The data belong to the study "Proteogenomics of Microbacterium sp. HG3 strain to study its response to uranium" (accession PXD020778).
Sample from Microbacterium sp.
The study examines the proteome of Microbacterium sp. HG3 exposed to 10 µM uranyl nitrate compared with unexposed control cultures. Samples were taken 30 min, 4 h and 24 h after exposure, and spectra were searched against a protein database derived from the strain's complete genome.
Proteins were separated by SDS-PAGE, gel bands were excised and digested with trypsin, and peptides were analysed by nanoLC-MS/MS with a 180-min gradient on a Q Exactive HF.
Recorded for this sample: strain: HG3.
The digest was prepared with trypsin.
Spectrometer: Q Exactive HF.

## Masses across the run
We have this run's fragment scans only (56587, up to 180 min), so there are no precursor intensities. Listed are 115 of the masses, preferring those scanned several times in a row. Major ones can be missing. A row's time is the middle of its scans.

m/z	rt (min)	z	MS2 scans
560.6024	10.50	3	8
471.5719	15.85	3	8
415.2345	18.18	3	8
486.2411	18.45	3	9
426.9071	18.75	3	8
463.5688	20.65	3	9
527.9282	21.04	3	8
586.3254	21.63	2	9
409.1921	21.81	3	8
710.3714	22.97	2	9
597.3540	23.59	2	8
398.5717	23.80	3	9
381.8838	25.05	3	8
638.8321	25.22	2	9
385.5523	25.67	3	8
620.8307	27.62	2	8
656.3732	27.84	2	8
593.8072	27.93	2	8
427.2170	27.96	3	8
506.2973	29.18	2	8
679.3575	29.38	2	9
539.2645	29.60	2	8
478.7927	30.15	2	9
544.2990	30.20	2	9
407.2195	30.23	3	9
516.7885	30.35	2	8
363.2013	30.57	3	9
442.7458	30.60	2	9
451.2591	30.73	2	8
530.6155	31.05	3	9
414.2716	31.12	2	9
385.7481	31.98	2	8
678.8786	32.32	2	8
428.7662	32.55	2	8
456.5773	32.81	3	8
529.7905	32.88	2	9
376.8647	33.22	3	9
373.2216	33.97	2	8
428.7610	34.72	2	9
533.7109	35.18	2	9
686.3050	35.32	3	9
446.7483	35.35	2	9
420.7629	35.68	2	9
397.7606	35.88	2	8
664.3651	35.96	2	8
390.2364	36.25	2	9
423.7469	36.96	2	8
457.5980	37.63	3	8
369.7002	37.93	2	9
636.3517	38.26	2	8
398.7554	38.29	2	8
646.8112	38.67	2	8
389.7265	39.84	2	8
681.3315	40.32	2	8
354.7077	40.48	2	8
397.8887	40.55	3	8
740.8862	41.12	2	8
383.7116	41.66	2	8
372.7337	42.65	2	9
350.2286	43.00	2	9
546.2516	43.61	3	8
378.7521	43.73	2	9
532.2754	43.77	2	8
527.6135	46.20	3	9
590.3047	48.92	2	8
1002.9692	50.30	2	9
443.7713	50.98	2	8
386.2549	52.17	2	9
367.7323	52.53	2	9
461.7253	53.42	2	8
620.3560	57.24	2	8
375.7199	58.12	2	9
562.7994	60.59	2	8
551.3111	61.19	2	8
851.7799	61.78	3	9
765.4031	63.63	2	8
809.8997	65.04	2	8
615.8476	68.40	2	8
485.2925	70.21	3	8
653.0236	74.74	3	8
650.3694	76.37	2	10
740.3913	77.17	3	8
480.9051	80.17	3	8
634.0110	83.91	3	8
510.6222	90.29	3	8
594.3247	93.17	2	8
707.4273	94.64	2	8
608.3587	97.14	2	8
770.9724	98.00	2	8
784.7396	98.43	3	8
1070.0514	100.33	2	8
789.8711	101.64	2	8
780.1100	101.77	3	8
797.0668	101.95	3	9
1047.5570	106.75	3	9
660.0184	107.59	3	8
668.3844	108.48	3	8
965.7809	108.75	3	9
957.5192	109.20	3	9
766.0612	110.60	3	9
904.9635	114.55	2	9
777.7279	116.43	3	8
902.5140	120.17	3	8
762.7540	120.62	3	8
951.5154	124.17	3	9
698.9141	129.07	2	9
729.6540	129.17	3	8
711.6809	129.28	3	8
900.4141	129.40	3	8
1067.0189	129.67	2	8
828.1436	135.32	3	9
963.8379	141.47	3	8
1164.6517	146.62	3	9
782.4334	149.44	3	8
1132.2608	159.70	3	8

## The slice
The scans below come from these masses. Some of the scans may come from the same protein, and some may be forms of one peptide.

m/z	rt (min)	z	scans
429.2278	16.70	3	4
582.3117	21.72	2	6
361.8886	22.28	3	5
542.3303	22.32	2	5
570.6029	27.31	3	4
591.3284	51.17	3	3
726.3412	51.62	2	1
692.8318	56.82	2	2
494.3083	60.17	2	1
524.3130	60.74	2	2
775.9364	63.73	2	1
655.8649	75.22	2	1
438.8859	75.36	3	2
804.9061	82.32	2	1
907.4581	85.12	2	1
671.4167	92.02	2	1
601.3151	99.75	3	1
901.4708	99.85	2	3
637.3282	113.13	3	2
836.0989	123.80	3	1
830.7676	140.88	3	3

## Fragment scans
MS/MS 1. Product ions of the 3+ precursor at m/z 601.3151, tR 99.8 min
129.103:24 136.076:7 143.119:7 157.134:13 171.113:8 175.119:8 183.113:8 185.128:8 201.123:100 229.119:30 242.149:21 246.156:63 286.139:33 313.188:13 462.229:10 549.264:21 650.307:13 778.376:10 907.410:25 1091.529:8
Candidates: {"DLGLALQAIEQTSTDAR": "99%"}
Protein: 3-hydroxyisobutyrate dehydrogenase (mmsB, A0ACD4B4L6, Microbacterium maritypicum)
Labelled peaks:
129.103 24 ?
136.076 7 ?
143.119 7 int(LG-CO)
157.134 13 int(LA-CO)
171.113 8 int(LG)
175.119 8 y1
183.113 8 ?
185.128 8 int(LA)
201.123 100 a2
229.119 30 b2
242.149 21 int(LQ)
246.156 63 y2
286.139 33 b3
313.188 13 int(ALQ)
462.229 10 y4
549.264 21 y5
650.307 13 y6
778.376 10 ?
907.410 25 y8
1091.529 8 y10

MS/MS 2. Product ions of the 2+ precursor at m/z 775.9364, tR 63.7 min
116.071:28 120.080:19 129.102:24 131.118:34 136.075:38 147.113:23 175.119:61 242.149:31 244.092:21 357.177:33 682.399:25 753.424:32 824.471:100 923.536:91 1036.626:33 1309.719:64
Candidates: {"IQDSALVAAAVLSHR": "99%"}
Protein: Chaperone protein ClpB (clpB_1, A0A4Y4B7Q1, Microbacterium maritypicum)
Labelled peaks:
116.071 28 ?
120.080 19 ?
129.102 24 ?
131.118 34 ?
136.075 38 ?
147.113 23 ?
175.119 61 y1
242.149 31 b2
244.092 21 int(QD)
357.177 33 b3
682.399 25 y6
753.424 32 ?
824.471 100 y8
923.536 91 y9
1036.626 33 y10
1309.719 64 y13

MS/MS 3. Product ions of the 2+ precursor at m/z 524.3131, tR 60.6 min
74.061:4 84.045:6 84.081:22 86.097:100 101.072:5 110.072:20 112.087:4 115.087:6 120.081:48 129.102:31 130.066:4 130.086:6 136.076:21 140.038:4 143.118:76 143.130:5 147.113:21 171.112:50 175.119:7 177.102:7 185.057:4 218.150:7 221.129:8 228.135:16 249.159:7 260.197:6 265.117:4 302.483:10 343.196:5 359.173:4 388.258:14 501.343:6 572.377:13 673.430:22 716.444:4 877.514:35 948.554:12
Candidates: {"VAGFTALGIAK": "99%"}
Labelled peaks:
74.061 4 T immonium
84.045 6 ?
84.081 22 K-NH3 immonium
86.097 100 L/I immonium
101.072 5 ?
110.072 20 ?
112.087 4 ?
115.087 6 ?
120.081 48 F immonium
129.102 31 y1-H2O
130.066 4 ?
130.086 6 y1-NH3
136.076 21 ?
140.038 4 ?
143.118 76 a2
143.130 5 ?
147.113 21 y1
171.112 50 b2
175.119 7 ?
177.102 7 ?
185.057 4 ?
218.150 7 y2
221.129 8 ?
228.135 16 b3
249.159 7 ?
260.197 6 ?
265.117 4 ?
302.483 10 ?
343.196 5 int(TALG)
359.173 4 ?
388.258 14 y4
501.343 6 y5
572.377 13 y6
673.430 22 y7
716.444 4 ?
877.514 35 y9
948.554 12 y10

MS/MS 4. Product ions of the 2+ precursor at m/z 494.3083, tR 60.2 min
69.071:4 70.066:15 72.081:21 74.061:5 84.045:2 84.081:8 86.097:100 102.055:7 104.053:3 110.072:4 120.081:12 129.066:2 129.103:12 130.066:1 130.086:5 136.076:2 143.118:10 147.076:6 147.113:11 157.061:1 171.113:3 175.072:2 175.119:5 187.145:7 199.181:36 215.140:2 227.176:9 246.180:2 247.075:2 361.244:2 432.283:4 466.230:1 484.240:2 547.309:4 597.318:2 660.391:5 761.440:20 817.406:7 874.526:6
Candidates: {"ILTLDATLK": "99%"}
Protein: Chaperone protein ClpB (clpB_1, A0A4Y4B7Q1, Microbacterium maritypicum)
Labelled peaks:
69.071 4 ?
70.066 15 ?
72.081 21 ?
74.061 5 T immonium
84.045 2 ?
84.081 8 K-NH3 immonium
86.097 100 L/I immonium
102.055 7 ?
104.053 3 ?
110.072 4 ?
120.081 12 ?
129.066 2 ?
129.103 12 y1-H2O
130.066 1 ?
130.086 5 y1-NH3
136.076 2 ?
143.118 10 ?
147.076 6 ?
147.113 11 y1
157.061 1 ?
171.113 3 ?
175.072 2 ?
175.119 5 ?
187.145 7 int(LT-CO)
199.181 36 a2
215.140 2 int(LT)
227.176 9 b2
246.180 2 ?
247.075 2 ?
361.244 2 y3
432.283 4 y4
466.230 1 ?
484.240 2 ?
547.309 4 y5
597.318 2 ?
660.391 5 y6
761.440 20 y7
817.406 7 ?
874.526 6 y8

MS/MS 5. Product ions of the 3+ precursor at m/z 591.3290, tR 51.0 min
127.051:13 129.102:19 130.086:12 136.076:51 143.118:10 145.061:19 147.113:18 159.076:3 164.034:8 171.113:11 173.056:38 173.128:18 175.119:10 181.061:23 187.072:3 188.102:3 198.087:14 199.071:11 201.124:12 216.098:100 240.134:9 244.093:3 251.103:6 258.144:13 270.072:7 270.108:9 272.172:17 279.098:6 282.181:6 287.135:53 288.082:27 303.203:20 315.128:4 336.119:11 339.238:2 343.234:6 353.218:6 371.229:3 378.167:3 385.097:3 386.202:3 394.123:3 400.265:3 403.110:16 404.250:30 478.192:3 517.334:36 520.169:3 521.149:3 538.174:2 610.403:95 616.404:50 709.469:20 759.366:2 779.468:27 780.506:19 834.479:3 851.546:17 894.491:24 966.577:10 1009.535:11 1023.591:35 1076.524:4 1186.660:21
Candidates: {"SQAVSLYGDAAVPLKPR": "99%"}
Labelled peaks:
127.051 13 ?
129.102 19 ?
130.086 12 ?
136.076 51 Y immonium
143.118 10 int(AV-CO)
145.061 19 ?
147.113 18 ?
159.076 3 int(DA-CO)
164.034 8 ?
171.113 11 int(AV)
173.056 38 ?
173.128 18 int(SL-CO)
175.119 10 y1
181.061 23 ?
187.072 3 int(DA)
188.102 3 a2
198.087 14 b2-H2O
199.071 11 b2-NH3
201.124 12 int(SL)
216.098 100 b2
240.134 9 int(AVS-H2O)
244.093 3 int(GDA)
251.103 6 ?
258.144 13 int(AVS)
270.072 7 ?
270.108 9 b3-NH3
272.172 17 y2
279.098 6 ?
282.181 6 ?
287.135 53 b3
288.082 27 ?
303.203 20 ?
315.128 4 int(GDAA)
336.119 11 int(YGD)
339.238 2 int(PLK)
343.234 6 ?
353.218 6 ?
371.229 3 int(AVSL)
378.167 3 ?
385.097 3 ?
386.202 3 b4
394.123 3 ?
400.265 3 y3
403.110 16 ?
404.250 30 ?
478.192 3 ?
517.334 36 ?
520.169 3 ?
521.149 3 ?
538.174 2 ?
610.403 95 y5
616.404 50 ?
709.469 20 y6
759.366 2 ?
779.468 27 ?
780.506 19 y7
834.479 3 ?
851.546 17 y8
894.491 24 ?
966.577 10 y9
1009.535 11 ?
1023.591 35 y10
1076.524 4 ?
1186.660 21 y11
Probably co-isolated: DGDDYVLTGVK/2 at m/z 591.29, with 147.113: y1 | 173.056: b2 | 288.082: b3 | 303.203: y3 | 403.110: b4 | 404.250: y4 | 517.334: y5 | 616.404: y6 | 779.468: y7 | 894.491: y8

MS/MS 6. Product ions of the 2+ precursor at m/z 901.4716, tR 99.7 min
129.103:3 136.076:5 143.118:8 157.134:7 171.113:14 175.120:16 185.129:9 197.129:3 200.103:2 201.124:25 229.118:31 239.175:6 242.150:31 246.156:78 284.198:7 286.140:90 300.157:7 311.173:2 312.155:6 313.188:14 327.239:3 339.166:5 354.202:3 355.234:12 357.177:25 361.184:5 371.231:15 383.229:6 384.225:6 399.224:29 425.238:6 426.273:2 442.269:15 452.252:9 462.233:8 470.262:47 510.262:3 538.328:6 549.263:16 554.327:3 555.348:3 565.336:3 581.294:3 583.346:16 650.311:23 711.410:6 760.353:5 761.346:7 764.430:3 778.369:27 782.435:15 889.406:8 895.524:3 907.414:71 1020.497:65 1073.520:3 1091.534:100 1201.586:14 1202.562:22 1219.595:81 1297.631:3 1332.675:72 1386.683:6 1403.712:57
Same neutral mass as scan 1, at another charge and at about the same time. Shared peaks include that scan's b3, y1, y2, y4, y5, y6, y8 and y10.
Candidates: {"DLGLALQAIEQTSTDAR": "99%"}
Protein: 3-hydroxyisobutyrate dehydrogenase (mmsB, A0ACD4B4L6, Microbacterium maritypicum)
Labelled peaks:
129.103 3 ?
136.076 5 ?
143.118 8 int(LG-CO)
157.134 7 int(LA-CO)
171.113 14 int(LG)
175.120 16 y1
185.129 9 int(LA)
197.129 3 ?
200.103 2 int(QA)
201.124 25 a2
229.118 31 b2
239.175 6 ?
242.150 31 int(LQ)
246.156 78 y2
284.198 7 int(LGL)
286.140 90 b3
300.157 7 ?
311.173 2 ?
312.155 6 ?
313.188 14 int(ALQ)
327.239 3 ?
339.166 5 ?
354.202 3 ?
355.234 12 int(LGLA)
357.177 25 ?
361.184 5 y3
371.231 15 a4
383.229 6 ?
384.225 6 int(ALQA)
399.224 29 b4
425.238 6 ?
426.273 2 int(LALQ)
442.269 15 a5
452.252 9 b5-H2O
462.233 8 y4
470.262 47 b5
510.262 3 ?
538.328 6 ?
549.263 16 y5
554.327 3 ?
555.348 3 a6
565.336 3 b6-H2O
581.294 3 ?
583.346 16 b6
650.311 23 y6
711.410 6 b7
760.353 5 y7-H2O
761.346 7 y7-NH3
764.430 3 b8-H2O
778.369 27 y7
782.435 15 b8
889.406 8 y8-H2O
895.524 3 b9
907.414 71 y8
1020.497 65 y9
1073.520 3 y10-H2O
1091.534 100 y10
1201.586 14 y11-H2O
1202.562 22 y11-NH3
1219.595 81 y11
1297.631 3 ?
1332.675 72 y12
1386.683 6 y13-NH3
1403.712 57 y13

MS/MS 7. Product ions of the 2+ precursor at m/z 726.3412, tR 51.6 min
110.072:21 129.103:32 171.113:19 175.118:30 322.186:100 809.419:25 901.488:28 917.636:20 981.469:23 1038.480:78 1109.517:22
Candidates: {"LGGDAGGDTTGLDFR": "99%"}
Labelled peaks:
110.072 21 ?
129.103 32 ?
171.113 19 b2
175.118 30 y1
322.186 100 y2
809.419 25 y7
901.488 28 ?
917.636 20 ?
981.469 23 y9
1038.480 78 y10
1109.517 22 y11

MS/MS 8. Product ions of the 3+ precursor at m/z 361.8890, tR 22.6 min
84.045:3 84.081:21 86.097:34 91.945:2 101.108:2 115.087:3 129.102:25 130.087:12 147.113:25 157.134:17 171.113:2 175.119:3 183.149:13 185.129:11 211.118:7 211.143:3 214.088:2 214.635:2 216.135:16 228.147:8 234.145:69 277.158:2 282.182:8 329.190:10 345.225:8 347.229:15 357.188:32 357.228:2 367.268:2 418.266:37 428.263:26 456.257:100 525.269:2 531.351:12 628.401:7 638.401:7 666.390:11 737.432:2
Candidates: {"AREVPLAISK": "99%"}
Protein: Small ribosomal subunit protein uS5 (rpsE, A0A4Y4B1K9, Microbacterium maritypicum)
Labelled peaks:
84.045 3 E-H2O immonium
84.081 21 K-NH3 immonium
86.097 34 L/I immonium
91.945 2 ?
101.108 2 K immonium
115.087 3 ?
129.102 25 y1-H2O
130.087 12 y1-NH3
147.113 25 y1
157.134 17 int(LA-CO)
171.113 2 ?
175.119 3 ?
183.149 13 int(PL-CO)
185.129 11 int(LA)
211.118 7 b2-NH3
211.143 3 int(PL)
214.088 2 ?
214.635 2 ?
216.135 16 y2-H2O
228.147 8 b2
234.145 69 y2
277.158 2 b5++
282.182 8 int(PLA)
329.190 10 a3
345.225 8 ?
347.229 15 y3
357.188 32 b3
357.228 2 ?
367.268 2 ?
418.266 37 y4
428.263 26 a4
456.257 100 b4
525.269 2 ?
531.351 12 y5
628.401 7 y6
638.401 7 a6
666.390 11 b6
737.432 2 b7

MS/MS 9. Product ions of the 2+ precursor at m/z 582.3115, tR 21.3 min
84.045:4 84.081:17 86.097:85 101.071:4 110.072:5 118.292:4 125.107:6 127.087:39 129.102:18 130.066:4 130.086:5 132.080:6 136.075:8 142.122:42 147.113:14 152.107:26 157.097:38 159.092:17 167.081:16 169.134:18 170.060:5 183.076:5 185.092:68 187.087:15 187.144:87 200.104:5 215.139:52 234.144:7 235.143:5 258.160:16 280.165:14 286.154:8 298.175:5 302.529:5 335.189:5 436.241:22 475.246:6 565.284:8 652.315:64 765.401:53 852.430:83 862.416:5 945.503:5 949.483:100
Candidates: {"LTPSISETTSK": "99%"}
Protein: Succinate dehydrogenase, cytochrome b556 subunit (sdhC, A0ACD4B9J3, Microbacterium maritypicum)
Labelled peaks:
84.045 4 E-H2O immonium
84.081 17 K-NH3 immonium
86.097 85 L/I immonium
101.071 4 ?
110.072 5 ?
118.292 4 ?
125.107 6 ?
127.087 39 ?
129.102 18 y1-H2O
130.066 4 ?
130.086 5 y1-NH3
132.080 6 ?
136.075 8 ?
142.122 42 ?
147.113 14 y1
152.107 26 ?
157.097 38 int(PS-CO)
159.092 17 ?
167.081 16 int(PS-H2O)
169.134 18 ?
170.060 5 ?
183.076 5 ?
185.092 68 int(PS)
187.087 15 ?
187.144 87 a2
200.104 5 ?
215.139 52 b2
234.144 7 y2
235.143 5 ?
258.160 16 ?
280.165 14 int(PSI-H2O)
286.154 8 ?
298.175 5 int(PSI)
302.529 5 ?
335.189 5 y3
436.241 22 y4
475.246 6 y9++
565.284 8 y5
652.315 64 y6
765.401 53 y7
852.430 83 y8
862.416 5 ?
945.503 5 ?
949.483 100 y9

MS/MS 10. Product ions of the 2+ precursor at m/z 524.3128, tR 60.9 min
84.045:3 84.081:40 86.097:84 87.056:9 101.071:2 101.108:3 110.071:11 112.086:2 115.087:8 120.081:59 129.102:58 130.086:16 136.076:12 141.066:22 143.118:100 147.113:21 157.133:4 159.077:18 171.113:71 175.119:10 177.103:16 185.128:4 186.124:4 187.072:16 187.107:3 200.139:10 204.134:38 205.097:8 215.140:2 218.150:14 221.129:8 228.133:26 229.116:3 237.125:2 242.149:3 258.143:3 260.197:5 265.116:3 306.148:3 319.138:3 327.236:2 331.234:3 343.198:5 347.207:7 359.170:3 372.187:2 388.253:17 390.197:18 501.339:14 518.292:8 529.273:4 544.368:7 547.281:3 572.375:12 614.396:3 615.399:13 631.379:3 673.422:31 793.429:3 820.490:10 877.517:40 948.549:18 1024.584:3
Same precursor as scan 3 and at about the same time. Recurring here: scan 3's y1, y2, y4, y5, y6, y7, y9 and y10.
Candidates: {"VAGFTALGIAK": "99%"}
Labelled peaks:
84.045 3 ?
84.081 40 K-NH3 immonium
86.097 84 L/I immonium
87.056 9 ?
101.071 2 ?
101.108 3 K immonium
110.071 11 ?
112.086 2 ?
115.087 8 ?
120.081 59 F immonium
129.102 58 y1-H2O
130.086 16 y1-NH3
136.076 12 ?
141.066 22 ?
143.118 100 a2
147.113 21 y1
157.133 4 int(AL-CO)
159.077 18 ?
171.113 71 b2
175.119 10 ?
177.103 16 int(GF-CO)
185.128 4 int(AL)
186.124 4 ?
187.072 16 ?
187.107 3 ?
200.139 10 a3
204.134 38 ?
205.097 8 int(GF)
215.140 2 ?
218.150 14 y2
221.129 8 ?
228.133 26 b3
229.116 3 ?
237.125 2 ?
242.149 3 int(ALG)
258.143 3 ?
260.197 5 ?
265.116 3 ?
306.148 3 ?
319.138 3 ?
327.236 2 ?
331.234 3 y3
343.198 5 int(TALG)
347.207 7 ?
359.170 3 ?
372.187 2 ?
388.253 17 y4
390.197 18 ?
501.339 14 y5
518.292 8 ?
529.273 4 b6-H2O
544.368 7 ?
547.281 3 b6
572.375 12 y6
614.396 3 ?
615.399 13 ?
631.379 3 ?
673.422 31 y7
793.429 3 ?
820.490 10 y8
877.517 40 y9
948.549 18 y10
1024.584 3 ?

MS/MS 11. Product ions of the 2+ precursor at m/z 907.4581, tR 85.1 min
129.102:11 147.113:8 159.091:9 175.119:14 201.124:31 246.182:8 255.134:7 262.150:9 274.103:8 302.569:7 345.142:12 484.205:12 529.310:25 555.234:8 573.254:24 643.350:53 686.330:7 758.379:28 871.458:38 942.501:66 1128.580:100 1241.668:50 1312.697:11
Candidates: {"EVSDAALWALDNPGISR": "99%"}
Labelled peaks:
129.102 11 ?
147.113 8 ?
159.091 9 W immonium
175.119 14 y1
201.124 31 a2
246.182 8 ?
255.134 7 ?
262.150 9 y2
274.103 8 int(SDA)
302.569 7 ?
345.142 12 int(SDAA)
484.205 12 b5-H2O
529.310 25 y5
555.234 8 b6-H2O
573.254 24 b6
643.350 53 y6
686.330 7 b7
758.379 28 y7
871.458 38 y8
942.501 66 y9
1128.580 100 y10
1241.668 50 y11
1312.697 11 y12

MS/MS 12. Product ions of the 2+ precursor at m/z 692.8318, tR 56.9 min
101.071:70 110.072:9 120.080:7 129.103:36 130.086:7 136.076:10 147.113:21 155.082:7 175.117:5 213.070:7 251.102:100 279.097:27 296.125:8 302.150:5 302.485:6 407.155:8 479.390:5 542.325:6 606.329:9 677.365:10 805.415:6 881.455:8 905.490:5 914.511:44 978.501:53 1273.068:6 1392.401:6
Candidates: {"DYQPGFAGALM[Oxidation]AK": "99%"}
Protein: 3-hydroxyisobutyrate dehydrogenase (mmsB, A0ACD4B4L6, Microbacterium maritypicum)
Labelled peaks:
101.071 70 Q immonium
110.072 9 ?
120.080 7 F immonium
129.103 36 y1-H2O
130.086 7 y1-NH3
136.076 10 Y immonium
147.113 21 y1
155.082 7 int(PG)
175.117 5 ?
213.070 7 ?
251.102 100 a2
279.097 27 b2
296.125 8 ?
302.150 5 int(PGF)
302.485 6 ?
407.155 8 b3
479.390 5 ?
542.325 6 ?
606.329 9 y6
677.365 10 y7
805.415 6 ?
881.455 8 y9
905.490 5 ?
914.511 44 y10-CH4SO
978.501 53 y10
1273.068 6 ?
1392.401 6 ?

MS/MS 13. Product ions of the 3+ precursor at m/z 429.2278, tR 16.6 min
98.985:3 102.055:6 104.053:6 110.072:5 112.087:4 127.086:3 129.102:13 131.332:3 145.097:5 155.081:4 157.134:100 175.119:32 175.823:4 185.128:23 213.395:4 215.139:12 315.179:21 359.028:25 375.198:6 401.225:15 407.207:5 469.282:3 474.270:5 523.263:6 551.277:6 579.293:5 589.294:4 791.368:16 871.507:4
Candidates: {"ALGPRPDTATMR": "90%"}
Labelled peaks:
98.985 3 ?
102.055 6 ?
104.053 6 M immonium
110.072 5 ?
112.087 4 R-NH3 immonium
127.086 3 int(GP-CO)
129.102 13 ?
131.332 3 ?
145.097 5 ?
155.081 4 int(GP)
157.134 100 a2
175.119 32 y1
175.823 4 ?
185.128 23 b2
213.395 4 ?
215.139 12 ?
315.179 21 ?
359.028 25 ?
375.198 6 ?
401.225 15 ?
407.207 5 y3
469.282 3 ?
474.270 5 ?
523.263 6 ?
551.277 6 y10++
579.293 5 y5
589.294 4 ?
791.368 16 y7
871.507 4 ?

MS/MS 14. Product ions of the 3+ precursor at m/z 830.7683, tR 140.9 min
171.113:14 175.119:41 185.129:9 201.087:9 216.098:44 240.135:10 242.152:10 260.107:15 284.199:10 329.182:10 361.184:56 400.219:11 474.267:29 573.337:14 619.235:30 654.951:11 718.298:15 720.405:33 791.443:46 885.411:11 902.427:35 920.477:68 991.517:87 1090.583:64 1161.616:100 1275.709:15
Candidates: {"VC[Carbamidomethyl]NNMVLAVSQIAVAEAFVLGER": "99%"}
Protein: 3-hydroxyisobutyrate dehydrogenase (mmsB, A0ACD4B4L6, Microbacterium maritypicum)
Labelled peaks:
171.113 14 int(AV)
175.119 41 y1
185.129 9 int(LA)
201.087 9 int(AE)
216.098 44 int(SQ)
240.135 10 ?
242.152 10 int(QI)
260.107 15 b2
284.199 10 int(VLA)
329.182 10 int(SQI)
361.184 56 y3
400.219 11 int(SQIA)
474.267 29 y4
573.337 14 y5
619.235 30 b5
654.951 11 ?
718.298 15 b6
720.405 33 y6
791.443 46 y7
885.411 11 ?
902.427 35 b8
920.477 68 y8
991.517 87 y9
1090.583 64 y10
1161.616 100 y11
1275.709 15 ?

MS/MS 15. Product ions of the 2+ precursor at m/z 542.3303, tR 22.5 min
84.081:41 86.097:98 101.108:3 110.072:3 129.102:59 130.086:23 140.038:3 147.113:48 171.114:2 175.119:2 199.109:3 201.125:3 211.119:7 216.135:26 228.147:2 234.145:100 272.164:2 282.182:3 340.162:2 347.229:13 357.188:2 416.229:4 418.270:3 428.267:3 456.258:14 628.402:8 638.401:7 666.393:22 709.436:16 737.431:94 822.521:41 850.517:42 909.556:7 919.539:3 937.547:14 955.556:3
The same neutral mass as scan 8, at another charge and at about the same time. Shared peaks include scan 8's b4, b6, b7, y1, y2, y3, y4 and y6.
Candidates: {"AREVPLAISK": "99%"}
Protein: Small ribosomal subunit protein uS5 (rpsE, A0A4Y4B1K9, Microbacterium maritypicum)
Labelled peaks:
84.081 41 K-NH3 immonium
86.097 98 L/I immonium
101.108 3 K immonium
110.072 3 ?
129.102 59 y1-H2O
130.086 23 y1-NH3
140.038 3 ?
147.113 48 y1
171.114 2 ?
175.119 2 ?
199.109 3 ?
201.125 3 int(IS)
211.119 7 b2-NH3
216.135 26 y2-H2O
228.147 2 b2
234.145 100 y2
272.164 2 ?
282.182 3 int(PLA)
340.162 2 b3-NH3
347.229 13 y3
357.188 2 b3
416.229 4 ?
418.270 3 y4
428.267 3 ?
456.258 14 b4
628.402 8 y6
638.401 7 a6
666.393 22 b6
709.436 16 a7
737.431 94 b7
822.521 41 a8
850.517 42 b8
909.556 7 a9
919.539 3 b9-H2O
937.547 14 b9
955.556 3 ?

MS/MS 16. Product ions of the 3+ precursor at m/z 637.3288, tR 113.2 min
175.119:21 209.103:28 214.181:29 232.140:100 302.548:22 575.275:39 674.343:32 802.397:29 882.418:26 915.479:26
Candidates: {"AHPDVFNTLLQVLDDGR": "99%"}
Protein: Chaperone protein ClpB (clpB_1, A0A4Y4B7Q1, Microbacterium maritypicum)
Labelled peaks:
175.119 21 y1
209.103 28 b2
214.181 29 ?
232.140 100 y2
302.548 22 ?
575.275 39 y5
674.343 32 y6
802.397 29 y7
882.418 26 b8
915.479 26 y8

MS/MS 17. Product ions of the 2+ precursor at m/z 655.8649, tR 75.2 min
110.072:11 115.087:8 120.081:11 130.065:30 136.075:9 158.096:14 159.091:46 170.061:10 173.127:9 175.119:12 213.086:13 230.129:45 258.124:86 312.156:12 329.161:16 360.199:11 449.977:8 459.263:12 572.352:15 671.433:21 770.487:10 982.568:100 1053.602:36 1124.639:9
Candidates: {"WAAPDVVLVAGGR": "99%"}
Labelled peaks:
110.072 11 ?
115.087 8 ?
120.081 11 ?
130.065 30 ?
136.075 9 ?
158.096 14 ?
159.091 46 W immonium
170.061 10 ?
173.127 9 ?
175.119 12 y1
213.086 13 int(PD)
230.129 45 a2
258.124 86 b2
312.156 12 int(PDV)
329.161 16 b3
360.199 11 y4
449.977 8 ?
459.263 12 y5
572.352 15 y6
671.433 21 ?
770.487 10 y8
982.568 100 y10
1053.602 36 y11
1124.639 9 y12

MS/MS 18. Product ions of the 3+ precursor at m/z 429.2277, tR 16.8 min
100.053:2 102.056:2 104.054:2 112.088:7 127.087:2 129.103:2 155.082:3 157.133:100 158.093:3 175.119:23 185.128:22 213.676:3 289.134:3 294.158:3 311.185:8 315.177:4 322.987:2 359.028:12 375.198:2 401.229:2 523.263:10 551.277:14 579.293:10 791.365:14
The same precursor as scan 13 and at about the same time. The peaks in common include scan 13's b2, y1, y5, y7 and y10++.
Candidates: {"ALGPRPDTATMR": "90%"}
Labelled peaks:
100.053 2 ?
102.056 2 ?
104.054 2 M immonium
112.088 7 R-NH3 immonium
127.087 2 int(GP-CO)
129.103 2 ?
155.082 3 int(GP)
157.133 100 a2
158.093 3 y1-NH3
175.119 23 y1
185.128 22 b2
213.676 3 ?
289.134 3 y2-NH3
294.158 3 ?
311.185 8 int(GPR)
315.177 4 ?
322.987 2 ?
359.028 12 ?
375.198 2 ?
401.229 2 ?
523.263 10 ?
551.277 14 y10++
579.293 10 y5
791.365 14 y7

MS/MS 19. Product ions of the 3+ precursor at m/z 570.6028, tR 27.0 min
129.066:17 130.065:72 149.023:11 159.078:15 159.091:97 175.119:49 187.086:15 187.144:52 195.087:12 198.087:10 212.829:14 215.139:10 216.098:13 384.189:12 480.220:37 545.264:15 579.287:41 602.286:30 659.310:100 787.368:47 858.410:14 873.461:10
Candidates: {"GHDAVVWSAGAGGGSPER": "99%"}
Labelled peaks:
129.066 17 int(AG)
130.065 72 ?
149.023 11 ?
159.078 15 int(SA)
159.091 97 W immonium
175.119 49 y1
187.086 15 ?
187.144 52 ?
195.087 12 b2
198.087 10 int(SAG-H2O)
212.829 14 ?
215.139 10 ?
216.098 13 int(SAG)
384.189 12 y3-NH3
480.220 37 b5
545.264 15 y5
579.287 41 b6
602.286 30 y6
659.310 100 y7
787.368 47 y9
858.410 14 y10
873.461 10 ?

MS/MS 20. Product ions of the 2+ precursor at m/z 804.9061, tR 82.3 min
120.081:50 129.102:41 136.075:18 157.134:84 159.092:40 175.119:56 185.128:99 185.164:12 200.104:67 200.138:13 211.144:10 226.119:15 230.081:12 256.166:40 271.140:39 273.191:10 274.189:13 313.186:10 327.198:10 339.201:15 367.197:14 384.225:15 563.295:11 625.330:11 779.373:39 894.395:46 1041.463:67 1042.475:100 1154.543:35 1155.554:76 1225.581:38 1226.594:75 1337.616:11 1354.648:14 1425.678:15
Candidates: {"ALAQALFDSESAMVR": "99%"}
Protein: Chaperone protein ClpB (clpB_1, A0A4Y4B7Q1, Microbacterium maritypicum)
Labelled peaks:
120.081 50 F immonium
129.102 41 ?
136.075 18 ?
157.134 84 a2
159.092 40 ?
175.119 56 y1
185.128 99 b2
185.164 12 ?
200.104 67 int(AQ)
200.138 13 ?
211.144 10 ?
226.119 15 ?
230.081 12 ?
256.166 40 b3
271.140 39 int(AQA)
273.191 10 ?
274.189 13 y2
313.186 10 int(LAQ)
327.198 10 ?
339.201 15 ?
367.197 14 b4-NH3
384.225 15 b4
563.295 11 y5
625.330 11 ?
779.373 39 y7
894.395 46 y8
1041.463 67 y9
1042.475 100 ?
1154.543 35 y10
1155.554 76 ?
1225.581 38 y11
1226.594 75 ?
1337.616 11 ?
1354.648 14 ?
1425.678 15 ?

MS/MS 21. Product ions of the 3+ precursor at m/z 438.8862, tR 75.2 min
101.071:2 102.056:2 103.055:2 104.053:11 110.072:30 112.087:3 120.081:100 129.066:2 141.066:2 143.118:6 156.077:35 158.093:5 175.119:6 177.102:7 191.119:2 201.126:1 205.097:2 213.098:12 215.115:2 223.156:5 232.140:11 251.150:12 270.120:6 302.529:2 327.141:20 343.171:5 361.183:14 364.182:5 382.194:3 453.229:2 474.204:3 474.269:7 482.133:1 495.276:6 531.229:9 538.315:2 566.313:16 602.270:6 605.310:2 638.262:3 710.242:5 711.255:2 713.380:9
Candidates: {"HLMLAFAGFGGGH": "99%"}
Protein: Succinate dehydrogenase, cytochrome b556 subunit (sdhC, A0ACD4B9J3, Microbacterium maritypicum)
Labelled peaks:
101.071 2 int(AG-CO)
102.056 2 ?
103.055 2 ?
104.053 11 M immonium
110.072 30 H immonium
112.087 3 ?
120.081 100 F immonium
129.066 2 int(AG)
141.066 2 ?
143.118 6 ?
156.077 35 y1
158.093 5 ?
175.119 6 ?
177.102 7 int(GF-CO)
191.119 2 ?
201.126 1 ?
205.097 2 int(GF)
213.098 12 y2
215.115 2 ?
223.156 5 a2
232.140 11 ?
251.150 12 b2
270.120 6 y3
302.529 2 ?
327.141 20 y4
343.171 5 ?
361.183 14 ?
364.182 5 b3-H2O
382.194 3 b3
453.229 2 ?
474.204 3 y5
474.269 7 ?
482.133 1 ?
495.276 6 b4
531.229 9 y6
538.315 2 a5
566.313 16 b5
602.270 6 y7
605.310 2 ?
638.262 3 ?
710.242 5 ?
711.255 2 ?
713.380 9 b6

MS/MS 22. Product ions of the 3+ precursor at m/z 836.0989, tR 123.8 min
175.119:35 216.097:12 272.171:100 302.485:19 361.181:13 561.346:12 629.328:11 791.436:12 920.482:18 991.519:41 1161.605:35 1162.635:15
Relative to scan 14, the neutral mass is about 15.99 Da heavier. Shared peaks include scan 14's y1, y3, y7, y8, y9 and y11.
Candidates: {"VC[Carbamidomethyl]NNM[Oxidation]VLAVSQIAVAEAFVLGER": "90%"}
Protein: 3-hydroxyisobutyrate dehydrogenase (mmsB, A0ACD4B4L6, Microbacterium maritypicum)
Labelled peaks:
175.119 35 y1
216.097 12 int(SQ)
272.171 100 ?
302.485 19 ?
361.181 13 y3
561.346 12 ?
629.328 11 ?
791.436 12 y7
920.482 18 y8
991.519 41 y9
1161.605 35 y11
1162.635 15 ?

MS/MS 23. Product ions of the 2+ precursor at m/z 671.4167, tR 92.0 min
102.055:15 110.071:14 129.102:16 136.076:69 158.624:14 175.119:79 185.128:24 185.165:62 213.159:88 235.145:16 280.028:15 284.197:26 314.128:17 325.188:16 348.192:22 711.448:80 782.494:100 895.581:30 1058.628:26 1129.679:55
Candidates: {"VLAYIAPVLLGGR": "99%"}
Labelled peaks:
102.055 15 ?
110.071 14 ?
129.102 16 ?
136.076 69 Y immonium
158.624 14 ?
175.119 79 y1
185.128 24 int(LA)
185.165 62 a2
213.159 88 b2
235.145 16 ?
280.028 15 ?
284.197 26 b3
314.128 17 ?
325.188 16 ?
348.192 22 int(LAY)
711.448 80 y7
782.494 100 y8
895.581 30 y9
1058.628 26 y10
1129.679 55 y11

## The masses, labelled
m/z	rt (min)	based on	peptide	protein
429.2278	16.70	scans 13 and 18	ALGPRPDTATMR	-
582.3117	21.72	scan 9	LTPSISETTSK	sdhC
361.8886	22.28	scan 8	AREVPLAISK	rpsE
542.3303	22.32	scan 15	AREVPLAISK	rpsE
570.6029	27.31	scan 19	GHDAVVWSAGAGGGSPER	-
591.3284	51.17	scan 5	SQAVSLYGDAAVPLKPR	-
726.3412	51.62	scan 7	LGGDAGGDTTGLDFR	-
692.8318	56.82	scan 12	DYQPGFAGALM[Oxidation]AK	mmsB
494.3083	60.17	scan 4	ILTLDATLK	Chaperone protein ClpB (A0A4Y4B7Q1)
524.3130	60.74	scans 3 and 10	VAGFTALGIAK	-
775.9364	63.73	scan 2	IQDSALVAAAVLSHR	Chaperone protein ClpB (A0A4Y4B7Q1)
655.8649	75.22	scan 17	WAAPDVVLVAGGR	-
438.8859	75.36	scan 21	HLMLAFAGFGGGH	sdhC
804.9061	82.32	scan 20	ALAQALFDSESAMVR	Chaperone protein ClpB (A0A4Y4B7Q1)
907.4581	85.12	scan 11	EVSDAALWALDNPGISR	-
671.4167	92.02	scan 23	VLAYIAPVLLGGR	-
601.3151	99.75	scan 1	DLGLALQAIEQTSTDAR	mmsB
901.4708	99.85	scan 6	DLGLALQAIEQTSTDAR	mmsB
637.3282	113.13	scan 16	AHPDVFNTLLQVLDDGR	Chaperone protein ClpB (A0A4Y4B7Q1)
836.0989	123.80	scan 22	VC[Carbamidomethyl]NNM[Oxidation]VLAVSQIAVAEAFVLGER	mmsB
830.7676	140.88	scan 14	VC[Carbamidomethyl]NNMVLAVSQIAVAEAFVLGER	mmsB

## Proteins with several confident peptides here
- Scans 1, 6, 12, 14 and 22: 3 peptides of 3-hydroxyisobutyrate dehydrogenase (mmsB, A0ACD4B4L6, Microbacterium maritypicum). These scans cover residues 176-198 and 238-267 of its 301 residues.
- Scans 2, 4, 16 and 20: 4 peptides of Chaperone protein ClpB (clpB_1, A0A4Y4B7Q1, Microbacterium maritypicum). These scans cover residues 370-384, 567-575, 625-639 and 690-706 of its 875 residues.
- Scans 9 and 21: 2 peptides of Succinate dehydrogenase, cytochrome b556 subunit (sdhC, A0ACD4B9J3, Microbacterium maritypicum). These scans cover residues 7-17 and 132-144 of its 144 residues.